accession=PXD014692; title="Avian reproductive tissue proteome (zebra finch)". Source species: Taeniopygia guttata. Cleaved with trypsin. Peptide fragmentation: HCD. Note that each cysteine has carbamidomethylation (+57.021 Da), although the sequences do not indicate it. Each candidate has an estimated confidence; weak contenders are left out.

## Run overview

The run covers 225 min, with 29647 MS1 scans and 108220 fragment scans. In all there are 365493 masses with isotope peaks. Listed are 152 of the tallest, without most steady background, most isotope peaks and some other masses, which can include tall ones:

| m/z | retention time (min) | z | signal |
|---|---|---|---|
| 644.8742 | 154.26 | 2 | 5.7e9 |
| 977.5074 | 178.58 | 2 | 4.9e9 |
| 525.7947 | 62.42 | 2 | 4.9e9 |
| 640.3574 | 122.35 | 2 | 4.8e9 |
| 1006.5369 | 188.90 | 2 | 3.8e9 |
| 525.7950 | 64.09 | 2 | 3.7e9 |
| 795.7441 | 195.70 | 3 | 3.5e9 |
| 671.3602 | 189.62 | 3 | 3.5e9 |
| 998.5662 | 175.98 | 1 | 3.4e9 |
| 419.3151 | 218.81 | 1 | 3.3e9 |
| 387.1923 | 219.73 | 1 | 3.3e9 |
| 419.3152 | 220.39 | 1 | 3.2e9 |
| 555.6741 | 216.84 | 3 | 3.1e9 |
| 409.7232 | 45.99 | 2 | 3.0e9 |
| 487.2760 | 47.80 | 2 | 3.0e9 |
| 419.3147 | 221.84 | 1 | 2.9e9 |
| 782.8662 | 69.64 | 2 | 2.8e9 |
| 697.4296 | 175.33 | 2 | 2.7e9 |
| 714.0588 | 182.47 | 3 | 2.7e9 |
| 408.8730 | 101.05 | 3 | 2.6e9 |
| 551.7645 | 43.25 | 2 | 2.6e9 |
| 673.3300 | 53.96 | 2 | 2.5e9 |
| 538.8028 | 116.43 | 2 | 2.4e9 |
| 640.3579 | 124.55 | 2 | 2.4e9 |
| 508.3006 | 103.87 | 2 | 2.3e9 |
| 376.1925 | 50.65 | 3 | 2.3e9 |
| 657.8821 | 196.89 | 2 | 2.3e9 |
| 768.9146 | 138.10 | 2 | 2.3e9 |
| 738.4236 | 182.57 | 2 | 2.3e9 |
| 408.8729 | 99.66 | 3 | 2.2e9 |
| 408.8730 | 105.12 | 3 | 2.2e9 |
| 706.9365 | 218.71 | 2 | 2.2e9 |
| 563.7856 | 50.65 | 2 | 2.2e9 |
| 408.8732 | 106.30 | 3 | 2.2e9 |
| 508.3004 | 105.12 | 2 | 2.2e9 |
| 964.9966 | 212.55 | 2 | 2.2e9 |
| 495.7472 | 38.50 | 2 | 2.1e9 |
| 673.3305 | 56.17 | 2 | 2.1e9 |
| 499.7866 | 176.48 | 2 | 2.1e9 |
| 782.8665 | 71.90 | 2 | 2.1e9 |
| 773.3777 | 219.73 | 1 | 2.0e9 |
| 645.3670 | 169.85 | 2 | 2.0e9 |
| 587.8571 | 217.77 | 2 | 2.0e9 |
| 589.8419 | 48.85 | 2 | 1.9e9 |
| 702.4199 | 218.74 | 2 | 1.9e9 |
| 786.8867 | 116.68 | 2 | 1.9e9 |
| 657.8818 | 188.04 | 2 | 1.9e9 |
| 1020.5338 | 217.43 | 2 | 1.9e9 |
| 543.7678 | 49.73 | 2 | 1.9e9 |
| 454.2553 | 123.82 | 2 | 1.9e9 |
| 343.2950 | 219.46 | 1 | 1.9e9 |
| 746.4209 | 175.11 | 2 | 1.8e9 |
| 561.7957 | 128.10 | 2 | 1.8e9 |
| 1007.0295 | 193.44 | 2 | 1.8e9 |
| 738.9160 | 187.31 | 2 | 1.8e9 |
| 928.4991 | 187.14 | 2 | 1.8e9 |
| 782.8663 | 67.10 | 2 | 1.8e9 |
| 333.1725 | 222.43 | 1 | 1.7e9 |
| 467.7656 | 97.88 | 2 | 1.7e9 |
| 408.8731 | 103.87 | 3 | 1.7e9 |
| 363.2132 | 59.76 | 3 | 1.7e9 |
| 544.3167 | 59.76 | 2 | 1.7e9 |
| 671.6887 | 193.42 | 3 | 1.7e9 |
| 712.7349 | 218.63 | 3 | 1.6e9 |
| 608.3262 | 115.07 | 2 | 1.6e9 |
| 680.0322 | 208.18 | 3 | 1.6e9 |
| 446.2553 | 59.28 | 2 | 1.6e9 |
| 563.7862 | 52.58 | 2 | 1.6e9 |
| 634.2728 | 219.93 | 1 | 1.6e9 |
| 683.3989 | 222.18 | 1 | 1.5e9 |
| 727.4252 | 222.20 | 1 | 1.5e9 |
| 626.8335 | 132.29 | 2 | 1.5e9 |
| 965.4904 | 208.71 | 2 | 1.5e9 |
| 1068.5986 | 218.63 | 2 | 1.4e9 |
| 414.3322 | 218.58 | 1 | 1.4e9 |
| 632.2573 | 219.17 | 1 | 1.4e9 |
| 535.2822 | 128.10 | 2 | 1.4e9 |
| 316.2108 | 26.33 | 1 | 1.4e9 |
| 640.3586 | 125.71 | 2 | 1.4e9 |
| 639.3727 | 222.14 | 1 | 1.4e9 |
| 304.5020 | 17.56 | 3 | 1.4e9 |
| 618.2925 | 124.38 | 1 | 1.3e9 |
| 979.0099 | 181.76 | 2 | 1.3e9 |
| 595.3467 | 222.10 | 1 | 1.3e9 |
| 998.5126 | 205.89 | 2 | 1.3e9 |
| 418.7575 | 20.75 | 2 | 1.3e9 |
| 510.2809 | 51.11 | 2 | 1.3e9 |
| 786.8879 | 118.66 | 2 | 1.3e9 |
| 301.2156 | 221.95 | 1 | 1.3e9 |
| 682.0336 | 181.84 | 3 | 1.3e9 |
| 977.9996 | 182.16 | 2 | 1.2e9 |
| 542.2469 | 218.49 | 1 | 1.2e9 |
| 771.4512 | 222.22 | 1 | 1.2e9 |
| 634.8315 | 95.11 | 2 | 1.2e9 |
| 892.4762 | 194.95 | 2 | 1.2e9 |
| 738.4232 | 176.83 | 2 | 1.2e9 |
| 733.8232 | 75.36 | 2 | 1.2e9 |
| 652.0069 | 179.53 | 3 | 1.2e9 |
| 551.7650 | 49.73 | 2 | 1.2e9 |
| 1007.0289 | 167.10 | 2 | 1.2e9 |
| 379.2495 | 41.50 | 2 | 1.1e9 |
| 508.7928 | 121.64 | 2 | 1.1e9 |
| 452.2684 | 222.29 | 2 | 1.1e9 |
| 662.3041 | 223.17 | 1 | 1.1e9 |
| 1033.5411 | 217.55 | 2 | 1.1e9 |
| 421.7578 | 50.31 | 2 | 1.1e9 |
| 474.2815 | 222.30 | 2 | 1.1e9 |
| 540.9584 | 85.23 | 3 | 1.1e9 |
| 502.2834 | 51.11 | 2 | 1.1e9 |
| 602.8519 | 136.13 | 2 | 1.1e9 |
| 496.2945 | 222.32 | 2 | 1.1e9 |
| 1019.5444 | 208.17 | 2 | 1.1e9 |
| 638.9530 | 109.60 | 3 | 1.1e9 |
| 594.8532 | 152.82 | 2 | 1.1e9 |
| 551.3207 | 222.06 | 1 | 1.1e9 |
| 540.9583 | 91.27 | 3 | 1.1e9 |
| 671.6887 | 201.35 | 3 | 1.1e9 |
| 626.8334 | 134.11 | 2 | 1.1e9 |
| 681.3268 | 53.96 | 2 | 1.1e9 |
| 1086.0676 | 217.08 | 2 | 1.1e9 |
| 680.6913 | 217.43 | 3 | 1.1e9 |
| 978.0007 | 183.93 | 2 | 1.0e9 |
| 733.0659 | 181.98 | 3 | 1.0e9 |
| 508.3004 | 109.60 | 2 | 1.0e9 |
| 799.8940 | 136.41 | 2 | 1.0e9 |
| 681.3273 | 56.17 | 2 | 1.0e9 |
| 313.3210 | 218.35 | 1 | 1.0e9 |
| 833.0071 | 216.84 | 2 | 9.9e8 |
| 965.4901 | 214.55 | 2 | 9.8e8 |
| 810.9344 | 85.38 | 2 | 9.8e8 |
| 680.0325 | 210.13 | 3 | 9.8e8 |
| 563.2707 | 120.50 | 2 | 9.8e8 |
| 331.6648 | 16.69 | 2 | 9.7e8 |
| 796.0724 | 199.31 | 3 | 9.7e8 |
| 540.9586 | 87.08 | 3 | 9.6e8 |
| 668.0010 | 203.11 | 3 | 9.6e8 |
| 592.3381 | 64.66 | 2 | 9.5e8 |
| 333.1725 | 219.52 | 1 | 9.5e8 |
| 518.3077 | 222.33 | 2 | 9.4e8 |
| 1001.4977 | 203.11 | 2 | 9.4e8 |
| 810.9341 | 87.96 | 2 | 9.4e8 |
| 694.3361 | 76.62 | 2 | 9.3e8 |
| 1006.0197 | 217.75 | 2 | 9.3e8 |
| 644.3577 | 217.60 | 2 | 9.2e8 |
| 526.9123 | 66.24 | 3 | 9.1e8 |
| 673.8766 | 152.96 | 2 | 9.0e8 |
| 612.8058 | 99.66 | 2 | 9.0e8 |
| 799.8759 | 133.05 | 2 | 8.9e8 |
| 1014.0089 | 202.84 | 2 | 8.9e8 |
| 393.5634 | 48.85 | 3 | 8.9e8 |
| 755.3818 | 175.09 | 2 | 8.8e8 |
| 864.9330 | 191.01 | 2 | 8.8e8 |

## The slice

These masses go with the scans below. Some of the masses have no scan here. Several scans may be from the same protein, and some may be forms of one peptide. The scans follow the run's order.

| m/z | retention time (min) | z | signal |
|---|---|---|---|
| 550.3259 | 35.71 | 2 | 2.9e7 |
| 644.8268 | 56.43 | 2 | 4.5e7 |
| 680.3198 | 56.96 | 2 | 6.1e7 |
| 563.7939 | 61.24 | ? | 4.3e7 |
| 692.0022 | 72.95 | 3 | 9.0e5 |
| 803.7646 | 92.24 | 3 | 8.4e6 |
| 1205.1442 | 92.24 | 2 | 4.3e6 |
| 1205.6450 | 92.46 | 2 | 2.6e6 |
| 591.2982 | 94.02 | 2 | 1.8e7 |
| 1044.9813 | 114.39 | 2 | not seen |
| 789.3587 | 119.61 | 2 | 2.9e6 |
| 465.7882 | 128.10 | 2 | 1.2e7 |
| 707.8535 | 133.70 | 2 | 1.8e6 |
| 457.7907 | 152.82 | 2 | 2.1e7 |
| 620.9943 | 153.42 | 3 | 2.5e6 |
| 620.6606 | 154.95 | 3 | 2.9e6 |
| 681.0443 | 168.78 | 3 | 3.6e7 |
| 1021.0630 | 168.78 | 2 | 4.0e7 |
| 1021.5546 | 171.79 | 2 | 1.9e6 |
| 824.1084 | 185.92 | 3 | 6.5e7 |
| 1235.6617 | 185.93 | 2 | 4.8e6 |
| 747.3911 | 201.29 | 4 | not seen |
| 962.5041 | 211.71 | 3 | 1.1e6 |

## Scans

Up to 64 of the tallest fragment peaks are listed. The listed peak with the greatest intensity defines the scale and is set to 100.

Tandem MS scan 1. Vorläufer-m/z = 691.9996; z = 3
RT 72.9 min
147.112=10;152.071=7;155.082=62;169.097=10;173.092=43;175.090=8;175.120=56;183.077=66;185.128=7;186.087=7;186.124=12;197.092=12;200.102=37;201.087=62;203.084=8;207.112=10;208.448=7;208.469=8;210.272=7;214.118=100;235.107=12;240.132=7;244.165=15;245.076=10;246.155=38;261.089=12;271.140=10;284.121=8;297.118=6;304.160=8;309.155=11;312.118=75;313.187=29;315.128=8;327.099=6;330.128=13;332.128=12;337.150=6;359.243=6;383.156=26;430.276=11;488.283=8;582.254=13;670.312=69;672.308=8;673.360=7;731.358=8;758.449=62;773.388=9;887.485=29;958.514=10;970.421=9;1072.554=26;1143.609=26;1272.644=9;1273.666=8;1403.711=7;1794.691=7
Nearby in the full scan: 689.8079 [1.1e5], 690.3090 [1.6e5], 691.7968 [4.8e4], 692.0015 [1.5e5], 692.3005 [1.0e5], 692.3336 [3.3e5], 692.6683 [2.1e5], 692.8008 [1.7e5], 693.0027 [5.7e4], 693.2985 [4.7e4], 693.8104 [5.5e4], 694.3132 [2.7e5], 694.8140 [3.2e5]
Fragment matches: 147.112 = y1; 244.165 = y2; 758.449 = y7; 887.485 = y8; 958.514 = y9; 1072.554 = y10; 1143.609 = y11; 1272.644 = y12; 1403.711 = y13; 773.388 = y15^2; 201.087 = b2; 330.128 = b3; 183.077 = b2-18; 312.118 = b3-18; 383.156 = b4-18; 582.254 = b6-18; 173.092 = a2; 175.090 = internal AM-28; 186.087 = internal AN; 200.102 = internal AQ; 203.084 = internal AM; 261.089 = internal ME; 271.140 = internal AQA; 297.118 = internal EAN-18; 315.128 = internal EAN; 332.128 = internal AME
Potential peptides:
1) EAEAQAAMEANAEGSLTRPK (confidence 0.99)
From: Complexin-1 (CPLX1, A0A674GUS1)

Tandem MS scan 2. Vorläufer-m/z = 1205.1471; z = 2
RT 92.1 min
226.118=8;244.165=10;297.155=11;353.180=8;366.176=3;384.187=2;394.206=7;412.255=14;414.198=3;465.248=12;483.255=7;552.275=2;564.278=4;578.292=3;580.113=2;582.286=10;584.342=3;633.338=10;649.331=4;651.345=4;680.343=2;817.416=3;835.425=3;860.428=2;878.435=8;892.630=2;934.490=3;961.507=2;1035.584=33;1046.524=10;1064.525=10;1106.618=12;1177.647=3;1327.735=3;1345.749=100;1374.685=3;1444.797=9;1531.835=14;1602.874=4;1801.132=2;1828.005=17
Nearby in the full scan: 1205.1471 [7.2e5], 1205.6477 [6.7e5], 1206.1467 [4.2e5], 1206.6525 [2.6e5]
Fragment matches: 244.165 = y2; 412.255 = y4; 584.342 = y6; 1035.584 = y11; 1106.618 = y12; 1177.647 = y13; 1345.749 = y15; 1444.797 = y16; 1531.835 = y17; 1602.874 = y18; 1828.005 = y20; 414.198 = b5; 582.286 = b7; 878.435 = b10; 1064.525 = b12; 1374.685 = b16; 1327.735 = y15-18; 564.278 = b7-18; 860.428 = b10-18; 1046.524 = b12-18; 226.118 = internal PQ; 297.155 = internal APQ; 353.180 = internal PSPA; 384.187 = internal PQAS; 394.206 = internal PAPQ; 465.248 = internal PAPQA; 483.255 = internal PQASV; 552.275 = internal PAPQAS; 578.292 = internal PSPAPQ
Potential peptides:
1) AASPSPAPQASVPAAAPPSAVATPAPK (confidence 0.90)
From: Coiled-coil-helix-coiled-coil-helix domain containing 2 (CHCHD2, A0A674GUN8)

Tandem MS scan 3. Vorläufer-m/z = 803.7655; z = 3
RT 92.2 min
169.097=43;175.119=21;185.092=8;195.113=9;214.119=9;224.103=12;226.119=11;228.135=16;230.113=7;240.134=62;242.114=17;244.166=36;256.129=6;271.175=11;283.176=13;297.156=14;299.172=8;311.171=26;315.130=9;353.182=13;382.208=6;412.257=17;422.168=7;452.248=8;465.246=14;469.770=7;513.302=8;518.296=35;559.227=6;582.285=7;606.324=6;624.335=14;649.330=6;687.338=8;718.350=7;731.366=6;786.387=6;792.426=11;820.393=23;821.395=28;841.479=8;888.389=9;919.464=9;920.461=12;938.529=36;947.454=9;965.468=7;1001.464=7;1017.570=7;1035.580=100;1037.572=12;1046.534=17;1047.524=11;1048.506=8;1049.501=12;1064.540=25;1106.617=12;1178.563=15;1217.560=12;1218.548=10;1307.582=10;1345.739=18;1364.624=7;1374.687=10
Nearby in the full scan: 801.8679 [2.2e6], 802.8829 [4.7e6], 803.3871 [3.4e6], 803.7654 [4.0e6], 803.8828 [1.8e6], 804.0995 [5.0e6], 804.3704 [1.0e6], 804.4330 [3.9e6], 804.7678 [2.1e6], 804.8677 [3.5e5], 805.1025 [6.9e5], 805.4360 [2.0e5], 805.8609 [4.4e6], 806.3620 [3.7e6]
The same neutral mass as scan 2, at another charge and at about the same time. The peaks in common include scan 2's b7, b12, b16, y2, y4, y11, y12 and y15.
Fragment matches: 244.166 = y2; 412.257 = y4; 513.302 = y5; 841.479 = y9; 938.529 = y10; 469.770 = y10^2; 1035.580 = y11; 518.296 = y11^2; 1106.617 = y12; 1345.739 = y15; 230.113 = b3; 582.285 = b7; 965.468 = b11; 1064.540 = b12; 1374.687 = b16; 1017.570 = y11-18; 947.454 = b11-18; 1046.534 = b12-18; 1047.524 = b12-17; 214.119 = internal AAA; 240.134 = internal PAA; 256.129 = internal ASP; 297.156 = internal APQ; 311.171 = internal PAAA; 353.182 = internal PSPA; 452.248 = internal PPSAV; 465.246 = internal PAPQA
Potential peptides:
1) AASPSPAPQASVPAAAPPSAVATPAPK (confidence 0.90)
From: Coiled-coil-helix-coiled-coil-helix domain containing 2 (CHCHD2, A0A674GUN8)

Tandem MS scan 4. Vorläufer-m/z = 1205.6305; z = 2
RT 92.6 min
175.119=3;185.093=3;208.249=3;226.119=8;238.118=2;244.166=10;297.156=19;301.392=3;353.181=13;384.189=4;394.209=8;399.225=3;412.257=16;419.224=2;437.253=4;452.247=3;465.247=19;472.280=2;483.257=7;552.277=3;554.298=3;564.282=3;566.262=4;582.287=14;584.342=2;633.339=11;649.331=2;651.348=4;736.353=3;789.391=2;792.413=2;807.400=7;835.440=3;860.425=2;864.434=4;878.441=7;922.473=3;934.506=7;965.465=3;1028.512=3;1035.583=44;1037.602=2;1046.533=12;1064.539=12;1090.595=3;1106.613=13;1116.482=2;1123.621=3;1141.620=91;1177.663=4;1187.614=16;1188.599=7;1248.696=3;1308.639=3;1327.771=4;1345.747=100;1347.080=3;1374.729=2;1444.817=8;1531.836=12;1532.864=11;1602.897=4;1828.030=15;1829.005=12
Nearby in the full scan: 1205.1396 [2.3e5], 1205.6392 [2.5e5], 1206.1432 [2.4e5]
Fragment matches: 244.166 = y2; 412.257 = y4; 584.342 = y6; 1035.583 = y11; 1106.613 = y12; 1177.663 = y13; 1248.696 = y14; 1345.747 = y15; 1444.817 = y16; 1531.836 = y17; 1602.897 = y18; 1828.030 = y20; 1090.595 = y24^2; 582.287 = b7; 807.400 = b9; 878.441 = b10; 965.465 = b11; 1064.539 = b12; 564.282 = b7-18; 789.391 = b9-18; 860.425 = b10-18; 1046.533 = b12-18; 554.298 = a7; 185.093 = internal SP; 226.119 = internal PQ; 297.156 = internal APQ; 353.181 = internal PSPA; 384.189 = internal PQAS; 394.209 = internal PAPQ; 452.247 = internal PPSAV; 465.247 = internal PAPQA; 483.257 = internal PQASV; 552.277 = internal PAPQAS
Potential peptides:
1) AASPSPAPQASVPAAAPPSAVATPAPK isolated at M+1 (confidence 0.90)
From: Coiled-coil-helix-coiled-coil-helix domain containing 2 (CHCHD2, A0A674GUN8)

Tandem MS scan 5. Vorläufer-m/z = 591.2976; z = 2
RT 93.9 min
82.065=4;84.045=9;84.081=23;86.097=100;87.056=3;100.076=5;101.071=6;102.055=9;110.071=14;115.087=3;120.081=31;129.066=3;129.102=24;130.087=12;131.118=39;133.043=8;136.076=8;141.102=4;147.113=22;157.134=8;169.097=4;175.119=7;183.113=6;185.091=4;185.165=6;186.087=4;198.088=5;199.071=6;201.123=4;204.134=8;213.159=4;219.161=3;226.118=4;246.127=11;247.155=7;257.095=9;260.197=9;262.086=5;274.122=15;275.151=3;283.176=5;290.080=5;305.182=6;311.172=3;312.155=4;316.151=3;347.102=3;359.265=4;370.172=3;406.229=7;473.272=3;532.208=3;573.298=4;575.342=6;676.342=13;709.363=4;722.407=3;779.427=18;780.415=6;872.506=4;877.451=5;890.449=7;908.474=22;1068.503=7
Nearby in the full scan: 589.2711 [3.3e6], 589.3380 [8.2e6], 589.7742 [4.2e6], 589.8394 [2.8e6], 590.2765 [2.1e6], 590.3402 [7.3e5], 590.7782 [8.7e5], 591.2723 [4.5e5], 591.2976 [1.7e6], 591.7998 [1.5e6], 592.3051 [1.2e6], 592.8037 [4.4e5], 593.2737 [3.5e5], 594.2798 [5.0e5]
Fragment matches: 147.113 = y1; 260.197 = y2; 359.265 = y3; 575.342 = y5; 722.407 = y6; 779.427 = y7; 908.474 = y8; 1068.503 = y9; 274.122 = b2; 129.102 = y1-18; 130.087 = y1-17; 246.127 = a2; 185.165 = internal VL-28; 213.159 = internal VL; 262.086 = internal CE-28; 290.080 = internal CE; 316.151 = internal SEV; 347.102 = internal CEG; 84.045 = imm. E-18; 84.081 = imm. K-17; 86.097 = imm. L/I; 102.055 = imm. E; 120.081 = imm. F; 133.043 = imm. C(cam)
Potential peptides:
1) LCEGFSEVLK (confidence 0.99)
From: Coiled-coil-helix-coiled-coil-helix domain containing 2 (CHCHD2, A0A674GUN8)

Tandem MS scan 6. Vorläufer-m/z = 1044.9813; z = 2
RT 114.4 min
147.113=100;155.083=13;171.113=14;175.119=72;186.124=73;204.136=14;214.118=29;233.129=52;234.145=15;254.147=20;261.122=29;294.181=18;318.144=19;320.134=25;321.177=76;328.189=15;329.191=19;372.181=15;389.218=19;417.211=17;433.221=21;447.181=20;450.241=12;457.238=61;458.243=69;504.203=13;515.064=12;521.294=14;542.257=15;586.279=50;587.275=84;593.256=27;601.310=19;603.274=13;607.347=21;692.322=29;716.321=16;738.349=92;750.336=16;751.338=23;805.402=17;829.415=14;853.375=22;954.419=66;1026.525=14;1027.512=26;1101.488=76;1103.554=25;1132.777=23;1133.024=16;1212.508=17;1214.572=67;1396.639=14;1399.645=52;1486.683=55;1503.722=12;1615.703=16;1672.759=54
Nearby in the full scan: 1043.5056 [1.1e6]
Fragment matches: 147.113 = y1; 234.145 = y2; 321.177 = y3; 521.294 = y5; 738.349 = y7; 853.375 = y8; 954.419 = y9; 1101.488 = y10; 1214.572 = y11; 1399.645 = y13; 1486.683 = y14; 1615.703 = y15; 1672.759 = y16; 254.147 = b3; 417.211 = b4; 603.274 = b6; 389.218 = a4; 155.083 = internal GP; 233.129 = internal PY-28; 261.122 = internal PY; 318.144 = internal GPY
Potential peptides:
1) VGPYGESGQLFTDGCSISSK (confidence 0.99)
From: Testis expressed 264, ER-phagy receptor (TEX264, A0A674H666)

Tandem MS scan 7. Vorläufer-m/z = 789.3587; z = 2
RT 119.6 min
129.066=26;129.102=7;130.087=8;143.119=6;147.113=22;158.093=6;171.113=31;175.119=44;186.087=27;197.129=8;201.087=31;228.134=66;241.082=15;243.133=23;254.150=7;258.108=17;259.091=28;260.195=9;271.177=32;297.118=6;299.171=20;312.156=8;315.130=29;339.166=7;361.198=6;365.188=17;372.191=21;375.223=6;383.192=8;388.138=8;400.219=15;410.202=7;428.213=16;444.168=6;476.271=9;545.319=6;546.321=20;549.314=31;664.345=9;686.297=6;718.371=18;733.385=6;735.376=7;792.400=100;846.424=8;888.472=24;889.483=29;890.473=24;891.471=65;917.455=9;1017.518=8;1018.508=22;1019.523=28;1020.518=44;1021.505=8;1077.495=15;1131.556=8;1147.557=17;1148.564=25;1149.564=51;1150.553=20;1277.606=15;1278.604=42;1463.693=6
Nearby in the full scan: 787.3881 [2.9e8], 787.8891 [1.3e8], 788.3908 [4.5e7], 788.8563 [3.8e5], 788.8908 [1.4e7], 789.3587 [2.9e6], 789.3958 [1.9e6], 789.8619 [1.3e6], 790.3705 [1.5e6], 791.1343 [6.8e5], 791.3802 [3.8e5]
Fragment matches: 147.113 = y1; 260.195 = y2; 375.223 = y3; 476.271 = y4; 718.371 = y6; 846.424 = y7; 917.455 = y8; 1077.495 = y9; 372.191 = b3; 129.102 = y1-18; 130.087 = y1-17
Potential peptides:
1) [Gln->pyro-Glu]-QFLECAQNQTDLK (confidence 0.90)
From: Coiled-coil-helix-coiled-coil-helix domain containing 2 (CHCHD2, A0A674GUN8)

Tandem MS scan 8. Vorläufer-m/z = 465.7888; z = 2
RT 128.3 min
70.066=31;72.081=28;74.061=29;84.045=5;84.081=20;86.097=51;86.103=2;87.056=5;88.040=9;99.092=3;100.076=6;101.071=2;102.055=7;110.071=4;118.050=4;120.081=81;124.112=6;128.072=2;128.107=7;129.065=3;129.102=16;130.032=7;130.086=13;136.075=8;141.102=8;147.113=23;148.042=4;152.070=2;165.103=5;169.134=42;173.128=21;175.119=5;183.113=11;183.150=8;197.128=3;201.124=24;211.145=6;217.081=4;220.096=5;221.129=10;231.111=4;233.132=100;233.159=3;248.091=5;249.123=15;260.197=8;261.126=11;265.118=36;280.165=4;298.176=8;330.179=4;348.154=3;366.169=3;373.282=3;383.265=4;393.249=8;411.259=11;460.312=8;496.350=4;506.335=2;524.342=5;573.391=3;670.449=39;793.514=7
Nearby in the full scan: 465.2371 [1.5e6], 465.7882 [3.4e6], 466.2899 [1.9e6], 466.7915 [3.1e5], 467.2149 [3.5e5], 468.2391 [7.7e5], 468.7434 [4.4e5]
Fragment matches: 147.113 = y1; 260.197 = y2; 373.282 = y3; 460.312 = y4; 573.391 = y5; 670.449 = y6; 261.126 = b2; 129.102 = y1-18; 130.086 = y1-17; 383.265 = y7-18^2; 197.128 = b2-64; 233.132 = a2; 280.165 = internal PLS-18; 298.176 = internal PLS; 411.259 = internal LPLS; 524.342 = internal PLSLL; 70.066 = imm. P; 84.081 = imm. K-17; 86.097 = imm. L/I
Potential peptides:
1) M[Oxidation]LPLSLLK (confidence 0.99)
From: U6 snRNA-associated Sm-like protein LSm4 (LSM4, B5KFU9)

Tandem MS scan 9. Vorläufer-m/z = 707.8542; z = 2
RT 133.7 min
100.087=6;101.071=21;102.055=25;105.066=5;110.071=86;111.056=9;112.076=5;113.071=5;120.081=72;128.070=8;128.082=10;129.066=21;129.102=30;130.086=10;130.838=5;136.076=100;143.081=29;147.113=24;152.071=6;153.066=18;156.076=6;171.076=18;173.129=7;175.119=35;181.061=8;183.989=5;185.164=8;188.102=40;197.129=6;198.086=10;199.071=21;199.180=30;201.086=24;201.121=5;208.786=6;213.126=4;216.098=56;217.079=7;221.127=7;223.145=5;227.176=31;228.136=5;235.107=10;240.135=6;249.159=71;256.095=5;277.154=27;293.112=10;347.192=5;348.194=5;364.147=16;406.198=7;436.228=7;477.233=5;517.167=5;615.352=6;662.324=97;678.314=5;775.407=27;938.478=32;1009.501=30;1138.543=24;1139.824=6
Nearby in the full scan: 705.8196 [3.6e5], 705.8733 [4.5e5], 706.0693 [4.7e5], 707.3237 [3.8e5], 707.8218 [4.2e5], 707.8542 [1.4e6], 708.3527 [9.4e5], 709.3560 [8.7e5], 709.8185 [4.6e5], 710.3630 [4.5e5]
Fragment matches: 175.119 = y1; 436.228 = y3; 662.324 = y5; 775.407 = y6; 938.478 = y7; 1009.501 = y8; 1138.543 = y9; 277.154 = b2; 406.198 = b3; 477.233 = b4; 249.159 = a2; 201.086 = internal EA; 235.107 = internal AY; 293.112 = internal YE; 348.194 = internal AYL; 364.147 = internal YEA; 102.055 = imm. E; 120.081 = imm. F; 136.076 = imm. Y
Potential peptides:
1) LYEAYLPENFR (confidence 0.99)
From: Small ArfGAP2 (SMAP2, A0A674HW30)

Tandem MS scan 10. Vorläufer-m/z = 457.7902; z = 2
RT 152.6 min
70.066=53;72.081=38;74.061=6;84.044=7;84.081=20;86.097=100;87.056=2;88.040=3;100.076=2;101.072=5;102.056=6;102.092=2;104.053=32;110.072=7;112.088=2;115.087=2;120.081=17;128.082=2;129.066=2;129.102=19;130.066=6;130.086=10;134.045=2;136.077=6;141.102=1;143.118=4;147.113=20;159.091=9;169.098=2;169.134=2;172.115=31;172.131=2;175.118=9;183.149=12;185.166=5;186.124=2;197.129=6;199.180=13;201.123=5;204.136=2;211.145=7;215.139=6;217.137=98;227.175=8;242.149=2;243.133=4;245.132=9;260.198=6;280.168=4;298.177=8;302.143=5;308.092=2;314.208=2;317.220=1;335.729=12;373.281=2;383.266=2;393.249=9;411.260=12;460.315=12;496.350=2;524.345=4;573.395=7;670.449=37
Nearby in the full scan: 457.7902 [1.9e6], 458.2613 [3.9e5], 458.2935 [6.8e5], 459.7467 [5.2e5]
Relative to scan 8, the neutral mass is about 16.00 Da lighter. The peaks in common include scan 8's y1, y2, y3, y4, y5 and y6. Shifted by that mass: scan 8's b2 to 245.132.
Fragment matches: 147.113 = y1; 260.198 = y2; 373.281 = y3; 460.315 = y4; 573.395 = y5; 670.449 = y6; 335.729 = y6^2; 245.132 = b2; 129.102 = y1-18; 130.086 = y1-17; 383.266 = y7-18^2; 217.137 = a2; 183.149 = internal LP-28; 199.180 = internal LL-28; 201.123 = internal LS; 211.145 = internal LP; 227.175 = internal LL; 280.168 = internal PLS-18; 298.177 = internal PLS; 314.208 = internal LSL; 411.260 = internal LPLS; 524.345 = internal PLSLL; 70.066 = imm. P; 84.081 = imm. K-17; 86.097 = imm. L/I; 104.053 = imm. M
Potential peptides:
1) MLPLSLLK (confidence 0.99)
From: U6 snRNA-associated Sm-like protein LSm4 (LSM4, B5KFU9)

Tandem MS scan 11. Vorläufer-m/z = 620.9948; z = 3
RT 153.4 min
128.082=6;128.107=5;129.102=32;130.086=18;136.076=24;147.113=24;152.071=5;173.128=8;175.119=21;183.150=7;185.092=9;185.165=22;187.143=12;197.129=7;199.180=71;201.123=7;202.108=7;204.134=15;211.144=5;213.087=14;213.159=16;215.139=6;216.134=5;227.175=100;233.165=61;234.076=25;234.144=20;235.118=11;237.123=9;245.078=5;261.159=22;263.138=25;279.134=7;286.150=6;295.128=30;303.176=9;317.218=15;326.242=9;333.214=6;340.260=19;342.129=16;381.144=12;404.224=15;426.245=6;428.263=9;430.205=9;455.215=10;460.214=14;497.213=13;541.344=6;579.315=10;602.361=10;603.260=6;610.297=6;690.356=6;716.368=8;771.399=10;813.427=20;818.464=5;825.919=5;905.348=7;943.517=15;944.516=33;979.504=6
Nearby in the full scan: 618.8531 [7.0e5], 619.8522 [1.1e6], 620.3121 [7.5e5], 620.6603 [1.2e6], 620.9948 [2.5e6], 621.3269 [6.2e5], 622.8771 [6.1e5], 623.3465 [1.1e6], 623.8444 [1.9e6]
Fragment matches: 147.113 = y1; 234.144 = y2; 333.214 = y3; 818.464 = y7; 211.144 = b2; 455.215 = b4; 129.102 = y1-18; 130.086 = y1-17; 216.134 = y2-18; 183.150 = a2
Potential peptides:
1) IPDEIIDM[Oxidation]VKEEVVSK isolated at M+1 (confidence 0.90)
From: U6 snRNA-associated Sm-like protein LSm4 (LSM4, B5KFU9)

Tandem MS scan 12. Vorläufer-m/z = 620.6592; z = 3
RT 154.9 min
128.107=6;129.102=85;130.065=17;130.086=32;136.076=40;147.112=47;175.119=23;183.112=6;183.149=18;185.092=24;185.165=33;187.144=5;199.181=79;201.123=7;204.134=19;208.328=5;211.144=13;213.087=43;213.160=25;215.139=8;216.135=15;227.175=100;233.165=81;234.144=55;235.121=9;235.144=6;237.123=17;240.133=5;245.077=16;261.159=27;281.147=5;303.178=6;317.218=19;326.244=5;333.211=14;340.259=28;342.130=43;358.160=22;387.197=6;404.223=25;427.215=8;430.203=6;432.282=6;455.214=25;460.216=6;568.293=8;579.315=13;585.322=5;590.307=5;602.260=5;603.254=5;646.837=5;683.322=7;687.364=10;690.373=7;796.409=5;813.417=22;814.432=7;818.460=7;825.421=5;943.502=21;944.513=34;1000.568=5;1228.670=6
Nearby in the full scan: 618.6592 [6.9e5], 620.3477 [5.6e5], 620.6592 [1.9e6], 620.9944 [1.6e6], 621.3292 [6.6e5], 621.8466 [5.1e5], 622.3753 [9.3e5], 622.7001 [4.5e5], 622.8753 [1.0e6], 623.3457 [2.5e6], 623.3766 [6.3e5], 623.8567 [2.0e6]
Fragment matches: 147.112 = y1; 234.144 = y2; 333.211 = y3; 432.282 = y4; 690.373 = y6; 818.460 = y7; 590.307 = y10^2; 646.837 = y11^2; 825.421 = y14^2; 211.144 = b2; 455.214 = b4; 568.293 = b5; 796.409 = b7; 129.102 = y1-18; 130.086 = y1-17; 216.135 = y2-18; 1000.568 = y9-64; 1228.670 = y11-64; 183.149 = a2; 427.215 = a4; 342.130 = internal PDE; 358.160 = internal DEI; 683.322 = internal PDEIID
Potential peptides:
1) IPDEIIDM[Oxidation]VKEEVVSK (confidence 0.99)
From: U6 snRNA-associated Sm-like protein LSm4 (LSM4, B5KFU9)

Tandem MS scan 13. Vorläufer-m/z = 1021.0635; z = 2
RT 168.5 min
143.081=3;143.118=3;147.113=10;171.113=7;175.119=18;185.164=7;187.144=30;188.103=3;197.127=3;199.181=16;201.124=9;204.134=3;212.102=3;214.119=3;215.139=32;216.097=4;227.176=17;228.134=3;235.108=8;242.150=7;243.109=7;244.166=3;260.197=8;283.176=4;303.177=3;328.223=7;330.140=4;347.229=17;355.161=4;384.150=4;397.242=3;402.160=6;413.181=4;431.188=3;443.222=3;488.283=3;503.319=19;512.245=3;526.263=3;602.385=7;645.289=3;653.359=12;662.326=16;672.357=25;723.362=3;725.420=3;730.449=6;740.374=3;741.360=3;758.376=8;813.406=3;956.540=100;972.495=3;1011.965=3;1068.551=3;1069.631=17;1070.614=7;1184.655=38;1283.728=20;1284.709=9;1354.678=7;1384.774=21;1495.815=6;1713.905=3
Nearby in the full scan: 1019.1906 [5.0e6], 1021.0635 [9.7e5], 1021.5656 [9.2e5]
Fragment matches: 147.113 = y1; 260.197 = y2; 347.229 = y3; 503.319 = y5; 602.385 = y6; 730.449 = y7; 956.540 = y9; 1069.631 = y10; 1184.655 = y11; 1283.728 = y12; 1384.774 = y13; 1713.905 = y16; 215.139 = b2; 328.223 = b3; 972.495 = b9; 1495.815 = y14-17; 197.127 = b2-18; 397.242 = b4-18; 1068.551 = b10-17; 187.144 = a2; 199.181 = internal IL-28; 201.124 = internal LS; 227.176 = internal IL; 228.134 = internal QV; 243.109 = internal NQ; 330.140 = internal SNQ; 355.161 = internal PEQ; 431.188 = internal SNQT; 443.222 = internal LSNQ
Potential peptides:
1) TILSNQTVDIPEQVGVSLK (confidence 0.99)
From: Large ribosomal subunit protein uL6 (B5FYQ9)

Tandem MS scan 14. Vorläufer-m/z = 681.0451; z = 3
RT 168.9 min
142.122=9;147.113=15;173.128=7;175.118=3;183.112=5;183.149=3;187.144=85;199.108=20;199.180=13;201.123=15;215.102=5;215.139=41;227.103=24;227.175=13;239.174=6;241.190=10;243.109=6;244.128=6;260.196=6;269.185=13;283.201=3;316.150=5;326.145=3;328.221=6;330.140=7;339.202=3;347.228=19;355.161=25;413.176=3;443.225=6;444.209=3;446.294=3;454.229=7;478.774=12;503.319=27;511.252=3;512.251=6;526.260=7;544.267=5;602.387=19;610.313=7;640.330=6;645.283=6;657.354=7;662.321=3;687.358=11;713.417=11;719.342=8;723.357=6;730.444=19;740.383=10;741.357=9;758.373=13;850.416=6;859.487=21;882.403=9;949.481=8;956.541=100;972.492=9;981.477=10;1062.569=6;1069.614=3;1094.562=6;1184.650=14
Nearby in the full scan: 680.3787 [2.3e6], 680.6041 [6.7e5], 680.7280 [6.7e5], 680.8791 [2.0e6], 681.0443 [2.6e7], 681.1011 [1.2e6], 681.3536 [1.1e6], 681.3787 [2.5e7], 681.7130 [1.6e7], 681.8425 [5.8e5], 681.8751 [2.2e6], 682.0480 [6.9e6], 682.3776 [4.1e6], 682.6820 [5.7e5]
The same neutral mass as scan 13, in a different charge state and at about the same time. Shared peaks include that scan's y2, y3, y5, y6, y7, y9, y10 and y11.
Fragment matches: 147.113 = y1; 260.196 = y2; 347.228 = y3; 446.294 = y4; 503.319 = y5; 602.387 = y6; 730.444 = y7; 859.487 = y8; 956.541 = y9; 478.774 = y9^2; 1069.614 = y10; 1184.650 = y11; 215.139 = b2; 328.221 = b3; 657.354 = b6; 972.492 = b9; 713.417 = y7-17; 640.330 = b6-17; 187.144 = a2; 173.128 = internal LS-28; 183.112 = internal LS-18; 199.108 = internal PE-28; 199.180 = internal IL-28; 201.123 = internal LS; 215.102 = internal VD; 227.103 = internal PE; 227.175 = internal IL; 243.109 = internal NQ; 244.128 = internal GVS; 316.150 = internal TVD; 330.140 = internal SNQ; 355.161 = internal PEQ; 443.225 = internal LSNQ; 444.209 = internal QTVD; 454.229 = internal PEQV; 511.252 = internal PEQVG
Potential peptides:
1) TILSNQTVDIPEQVGVSLK (confidence 0.99)
From: Large ribosomal subunit protein uL6 (B5FYQ9)

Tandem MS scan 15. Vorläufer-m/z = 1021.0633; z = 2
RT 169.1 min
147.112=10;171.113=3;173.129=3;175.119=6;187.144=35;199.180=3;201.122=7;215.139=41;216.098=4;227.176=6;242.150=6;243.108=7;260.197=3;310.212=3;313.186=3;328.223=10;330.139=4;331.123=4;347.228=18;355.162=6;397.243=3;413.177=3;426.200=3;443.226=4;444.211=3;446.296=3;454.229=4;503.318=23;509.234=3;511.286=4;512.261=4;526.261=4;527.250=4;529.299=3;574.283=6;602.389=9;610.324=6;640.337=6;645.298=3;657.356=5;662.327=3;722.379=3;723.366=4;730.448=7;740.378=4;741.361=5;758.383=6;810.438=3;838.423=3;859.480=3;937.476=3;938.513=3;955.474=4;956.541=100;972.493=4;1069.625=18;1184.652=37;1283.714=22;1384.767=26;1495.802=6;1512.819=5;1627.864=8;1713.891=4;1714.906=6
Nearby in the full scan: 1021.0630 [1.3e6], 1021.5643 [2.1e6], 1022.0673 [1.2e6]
The same precursor as scan 13. Shared peaks include scan 13's y6, y7, y9, y10, y11, y12, y13 and y16.
Fragment matches: 147.112 = y1; 260.197 = y2; 347.228 = y3; 446.296 = y4; 503.318 = y5; 602.389 = y6; 730.448 = y7; 859.480 = y8; 956.541 = y9; 1069.625 = y10; 1184.652 = y11; 1283.714 = y12; 1384.767 = y13; 1512.819 = y14; 1713.891 = y16; 215.139 = b2; 328.223 = b3; 529.299 = b5; 657.356 = b6; 972.493 = b9; 1495.802 = y14-17; 310.212 = b3-18; 397.243 = b4-18; 511.286 = b5-18; 640.337 = b6-17; 955.474 = b9-17; 187.144 = a2; 173.129 = internal LS-28; 199.180 = internal IL-28; 201.122 = internal LS; 227.176 = internal IL; 243.108 = internal NQ; 330.139 = internal SNQ; 355.162 = internal PEQ; 443.226 = internal LSNQ; 444.211 = internal QTVD; 454.229 = internal PEQV; 1714.906 = y16 M+1
Potential peptides:
1) TILSNQTVDIPEQVGVSLK (confidence 0.99)
From: Large ribosomal subunit protein uL6 (B5FYQ9)

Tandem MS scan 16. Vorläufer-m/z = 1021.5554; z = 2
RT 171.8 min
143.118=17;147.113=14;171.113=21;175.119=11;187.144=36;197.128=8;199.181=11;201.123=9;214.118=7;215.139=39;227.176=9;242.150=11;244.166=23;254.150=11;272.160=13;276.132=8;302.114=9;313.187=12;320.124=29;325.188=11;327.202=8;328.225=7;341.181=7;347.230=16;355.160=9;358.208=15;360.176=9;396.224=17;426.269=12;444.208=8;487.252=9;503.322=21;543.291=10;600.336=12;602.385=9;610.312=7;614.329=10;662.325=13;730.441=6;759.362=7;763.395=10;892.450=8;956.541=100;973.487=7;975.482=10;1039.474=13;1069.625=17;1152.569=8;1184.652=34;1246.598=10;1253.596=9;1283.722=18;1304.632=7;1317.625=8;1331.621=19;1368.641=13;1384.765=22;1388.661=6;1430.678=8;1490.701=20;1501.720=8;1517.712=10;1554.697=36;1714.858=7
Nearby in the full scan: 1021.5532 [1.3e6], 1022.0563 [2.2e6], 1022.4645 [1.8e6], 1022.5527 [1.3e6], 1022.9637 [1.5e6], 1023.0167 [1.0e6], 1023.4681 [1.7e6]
Relative to scan 14, this peptide measures about 0.98 Da heavier. Recurring here: that scan's y1, y3, y5, y6, y7, y9, y10 and y11. Shifted by that mass: scan 14's b9 to 973.487.
Fragment matches: 147.113 = y1; 347.230 = y3; 503.322 = y5; 602.385 = y6; 730.441 = y7; 956.541 = y9; 1069.625 = y10; 1184.652 = y11; 1283.722 = y12; 1384.765 = y13; 1714.858 = y16; 215.139 = b2; 328.225 = b3; 973.487 = b9; 197.128 = b2-18; 187.144 = a2; 355.160 = internal PEQ; 444.208 = internal LSN[Deamidated]Q
Potential peptides:
1) TILSN[Deamidated]QTVDIPEQVGVSLK (confidence 0.55)
2) TILSNQ[Deamidated]TVDIPEQVGVSLK (confidence 0.40)
Same sequence; the site is what is uncertain.
From: Large ribosomal subunit protein uL6 (B5FYQ9)

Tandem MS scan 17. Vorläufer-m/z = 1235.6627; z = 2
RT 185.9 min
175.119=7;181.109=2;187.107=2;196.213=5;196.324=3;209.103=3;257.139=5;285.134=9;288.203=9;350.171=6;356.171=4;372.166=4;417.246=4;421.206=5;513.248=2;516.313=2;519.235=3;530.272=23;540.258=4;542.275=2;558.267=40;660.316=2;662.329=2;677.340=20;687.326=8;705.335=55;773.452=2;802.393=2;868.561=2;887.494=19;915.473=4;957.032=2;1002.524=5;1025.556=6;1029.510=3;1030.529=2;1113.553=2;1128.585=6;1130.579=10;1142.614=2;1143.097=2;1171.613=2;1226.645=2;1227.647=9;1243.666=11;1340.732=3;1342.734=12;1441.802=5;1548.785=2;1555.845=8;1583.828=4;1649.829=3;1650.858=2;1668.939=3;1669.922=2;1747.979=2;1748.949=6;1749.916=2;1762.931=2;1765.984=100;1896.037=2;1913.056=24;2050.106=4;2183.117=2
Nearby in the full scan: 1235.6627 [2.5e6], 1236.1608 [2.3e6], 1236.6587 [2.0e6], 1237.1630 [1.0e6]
Fragment matches: 175.119 = y1; 288.203 = y2; 417.246 = y3; 516.313 = y4; 773.452 = y7; 887.494 = y8; 1002.524 = y9; 1130.579 = y10; 1243.666 = y11; 1342.734 = y12; 1441.802 = y13; 1555.845 = y14; 1668.939 = y15; 1765.984 = y16; 1913.056 = y17; 957.032 = y17^2; 2050.106 = y18; 1025.556 = y18^2; 1142.614 = y20^2; 187.107 = b2; 350.171 = b3; 421.206 = b4; 558.267 = b5; 705.335 = b6; 802.393 = b7; 915.473 = b8; 1029.510 = b9; 1128.585 = b10; 1227.647 = b11; 1340.732 = b12; 1583.828 = b14; 2183.117 = b20; 1113.553 = y10-17; 1747.979 = y16-18; 1748.949 = y16-17; 1896.037 = y17-17; 540.258 = b5-18; 687.326 = b6-18; 530.272 = a5; 677.340 = a6; 1226.645 = p-18^2; 181.109 = internal AH-28; 209.103 = internal AH; 257.139 = internal HF-28; 285.134 = internal HF; 356.171 = internal AHF; 372.166 = internal YAH; 519.235 = internal YAHF
Potential peptides:
1) SVYAHFPINVVIQDNGSLVEIR (confidence 0.99)
From: Large ribosomal subunit protein uL6 (B5FYQ9)

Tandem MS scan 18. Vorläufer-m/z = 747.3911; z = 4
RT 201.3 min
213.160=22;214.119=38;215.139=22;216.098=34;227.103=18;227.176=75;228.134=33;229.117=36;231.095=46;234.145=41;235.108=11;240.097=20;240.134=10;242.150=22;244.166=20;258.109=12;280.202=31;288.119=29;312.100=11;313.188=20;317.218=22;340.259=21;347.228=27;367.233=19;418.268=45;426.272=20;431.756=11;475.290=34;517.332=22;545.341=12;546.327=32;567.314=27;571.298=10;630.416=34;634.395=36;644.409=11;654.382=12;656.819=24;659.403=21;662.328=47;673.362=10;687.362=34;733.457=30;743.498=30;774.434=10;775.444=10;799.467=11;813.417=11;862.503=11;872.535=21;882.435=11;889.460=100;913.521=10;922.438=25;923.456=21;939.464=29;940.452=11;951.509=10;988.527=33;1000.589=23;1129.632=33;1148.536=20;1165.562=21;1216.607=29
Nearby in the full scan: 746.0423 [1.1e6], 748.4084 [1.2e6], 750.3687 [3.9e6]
Fragment matches: 317.218 = y3; 418.268 = y4; 517.332 = y5; 630.416 = y6; 743.498 = y7; 872.535 = y8; 1000.589 = y9; 1129.632 = y10; 939.464 = b9; 1165.562 = b11; 656.819 = b12^2; 922.438 = b9-17; 1148.536 = b11-17
Potential peptides:
1) QFAAIHAEAPEFVEMSVEQEILVTGIK (confidence 0.90)
From: ATP synthase subunit beta (ATP5F1B, H0ZZA0)

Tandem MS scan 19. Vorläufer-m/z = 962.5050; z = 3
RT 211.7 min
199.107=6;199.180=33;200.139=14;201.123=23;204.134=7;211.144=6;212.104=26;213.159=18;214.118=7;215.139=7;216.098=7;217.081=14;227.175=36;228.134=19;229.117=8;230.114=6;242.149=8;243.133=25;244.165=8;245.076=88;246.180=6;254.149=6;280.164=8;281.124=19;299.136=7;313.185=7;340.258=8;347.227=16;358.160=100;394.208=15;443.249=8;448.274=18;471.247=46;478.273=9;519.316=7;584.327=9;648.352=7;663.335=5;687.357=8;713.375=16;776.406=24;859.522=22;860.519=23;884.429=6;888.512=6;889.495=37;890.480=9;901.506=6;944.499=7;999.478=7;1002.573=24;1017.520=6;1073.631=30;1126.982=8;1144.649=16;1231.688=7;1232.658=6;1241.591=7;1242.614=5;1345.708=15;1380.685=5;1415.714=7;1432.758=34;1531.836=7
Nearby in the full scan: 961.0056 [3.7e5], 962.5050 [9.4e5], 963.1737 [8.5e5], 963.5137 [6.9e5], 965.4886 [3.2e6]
Fragment matches: 246.180 = y2; 347.227 = y3; 448.274 = y4; 519.316 = y5; 648.352 = y6; 776.406 = y7; 889.495 = y8; 1002.573 = y9; 1073.631 = y10; 1144.649 = y11; 1231.688 = y12; 1345.708 = y13; 1432.758 = y14; 1531.836 = y15; 245.076 = b2; 358.160 = b3; 471.247 = b4; 584.327 = b5; 713.375 = b6; 884.429 = b8; 999.478 = b9; 1241.591 = b11; 1415.714 = y14-17; 217.081 = a2; 443.249 = a4; 199.180 = internal LI-28; 201.123 = internal TV; 212.104 = internal SAA-18; 213.159 = internal LV; 215.139 = internal EL-28; 227.175 = internal LI; 229.117 = internal DI; 230.114 = internal SAA; 242.149 = internal IQ; 243.133 = internal EL; 340.258 = internal LIL
Potential peptides:
1) DELILEGNDIELVSNSAALIQQ[Deamidated]ATTVK (confidence 0.90)
2) DELILEGNDIELVSNSAALIQ[Deamidated]QATTVK (confidence 0.05)
Same sequence; the site is what is uncertain.
From: Large ribosomal subunit protein uL6 (B5FYQ9)

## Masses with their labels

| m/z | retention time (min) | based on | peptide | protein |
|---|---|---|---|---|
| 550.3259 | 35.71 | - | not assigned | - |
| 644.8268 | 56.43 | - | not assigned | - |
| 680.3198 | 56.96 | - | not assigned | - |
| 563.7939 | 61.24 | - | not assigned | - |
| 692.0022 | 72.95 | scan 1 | EAEAQAAMEANAEGSLTRPK | CPLX1 |
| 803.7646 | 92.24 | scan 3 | AASPSPAPQASVPAAAPPSAVATPAPK | CHCHD2 |
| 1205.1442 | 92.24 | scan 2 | AASPSPAPQASVPAAAPPSAVATPAPK | CHCHD2 |
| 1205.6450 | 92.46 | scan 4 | AASPSPAPQASVPAAAPPSAVATPAPK isolated at M+1 | CHCHD2 |
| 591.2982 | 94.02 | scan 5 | LCEGFSEVLK | CHCHD2 |
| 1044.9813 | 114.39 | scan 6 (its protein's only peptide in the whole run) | VGPYGESGQLFTDGCSISSK | TEX264 (rests on one peptide) |
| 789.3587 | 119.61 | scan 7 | [Gln->pyro-Glu]-QFLECAQNQTDLK | CHCHD2 |
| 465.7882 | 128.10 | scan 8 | M[Oxidation]LPLSLLK | LSM4 |
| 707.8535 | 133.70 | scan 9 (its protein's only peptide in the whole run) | LYEAYLPENFR | SMAP2 (rests on one peptide) |
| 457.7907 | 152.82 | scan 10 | MLPLSLLK | LSM4 |
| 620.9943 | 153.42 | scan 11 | IPDEIIDM[Oxidation]VKEEVVSK isolated at M+1 | LSM4 |
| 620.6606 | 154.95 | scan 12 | IPDEIIDM[Oxidation]VKEEVVSK | LSM4 |
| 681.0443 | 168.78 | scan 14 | TILSNQTVDIPEQVGVSLK | Large ribosomal subunit protein uL6 (B5FYQ9) |
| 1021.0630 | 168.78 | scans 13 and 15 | TILSNQTVDIPEQVGVSLK | Large ribosomal subunit protein uL6 (B5FYQ9) |
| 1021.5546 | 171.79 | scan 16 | TILSN[Deamidated]QTVDIPEQVGVSLK (site uncertain) | Large ribosomal subunit protein uL6 (B5FYQ9) |
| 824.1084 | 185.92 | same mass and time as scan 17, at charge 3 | SVYAHFPINVVIQDNGSLVEIR | Large ribosomal subunit protein uL6 (B5FYQ9) |
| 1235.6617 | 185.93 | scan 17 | SVYAHFPINVVIQDNGSLVEIR | Large ribosomal subunit protein uL6 (B5FYQ9) |
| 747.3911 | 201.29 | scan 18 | QFAAIHAEAPEFVEMSVEQEILVTGIK | ATP5F1B |
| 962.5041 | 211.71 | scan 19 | DELILEGNDIELVSNSAALIQQ[Deamidated]ATTVK (site uncertain) | Large ribosomal subunit protein uL6 (B5FYQ9) |

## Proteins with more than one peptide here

- Scans 2, 3, 4, 5 and 7: 3 peptides of Coiled-coil-helix-coiled-coil-helix domain containing 2 (CHCHD2, A0A674GUN8). These scans cover residues 24-50 and 120-142 of its 158 residues.
- Scans 8, 10, 11 and 12: 2 peptides of U6 snRNA-associated Sm-like protein LSm4 (LSM4, B5KFU9). These scans cover residues 1-8 and 71-86 of its 138 residues.
- Scans 13, 14, 15, 16, 17 and 19: 3 peptides of Large ribosomal subunit protein uL6 (B5FYQ9). These scans cover residues 3-21, 94-115 and 142-168 of its 192 residues.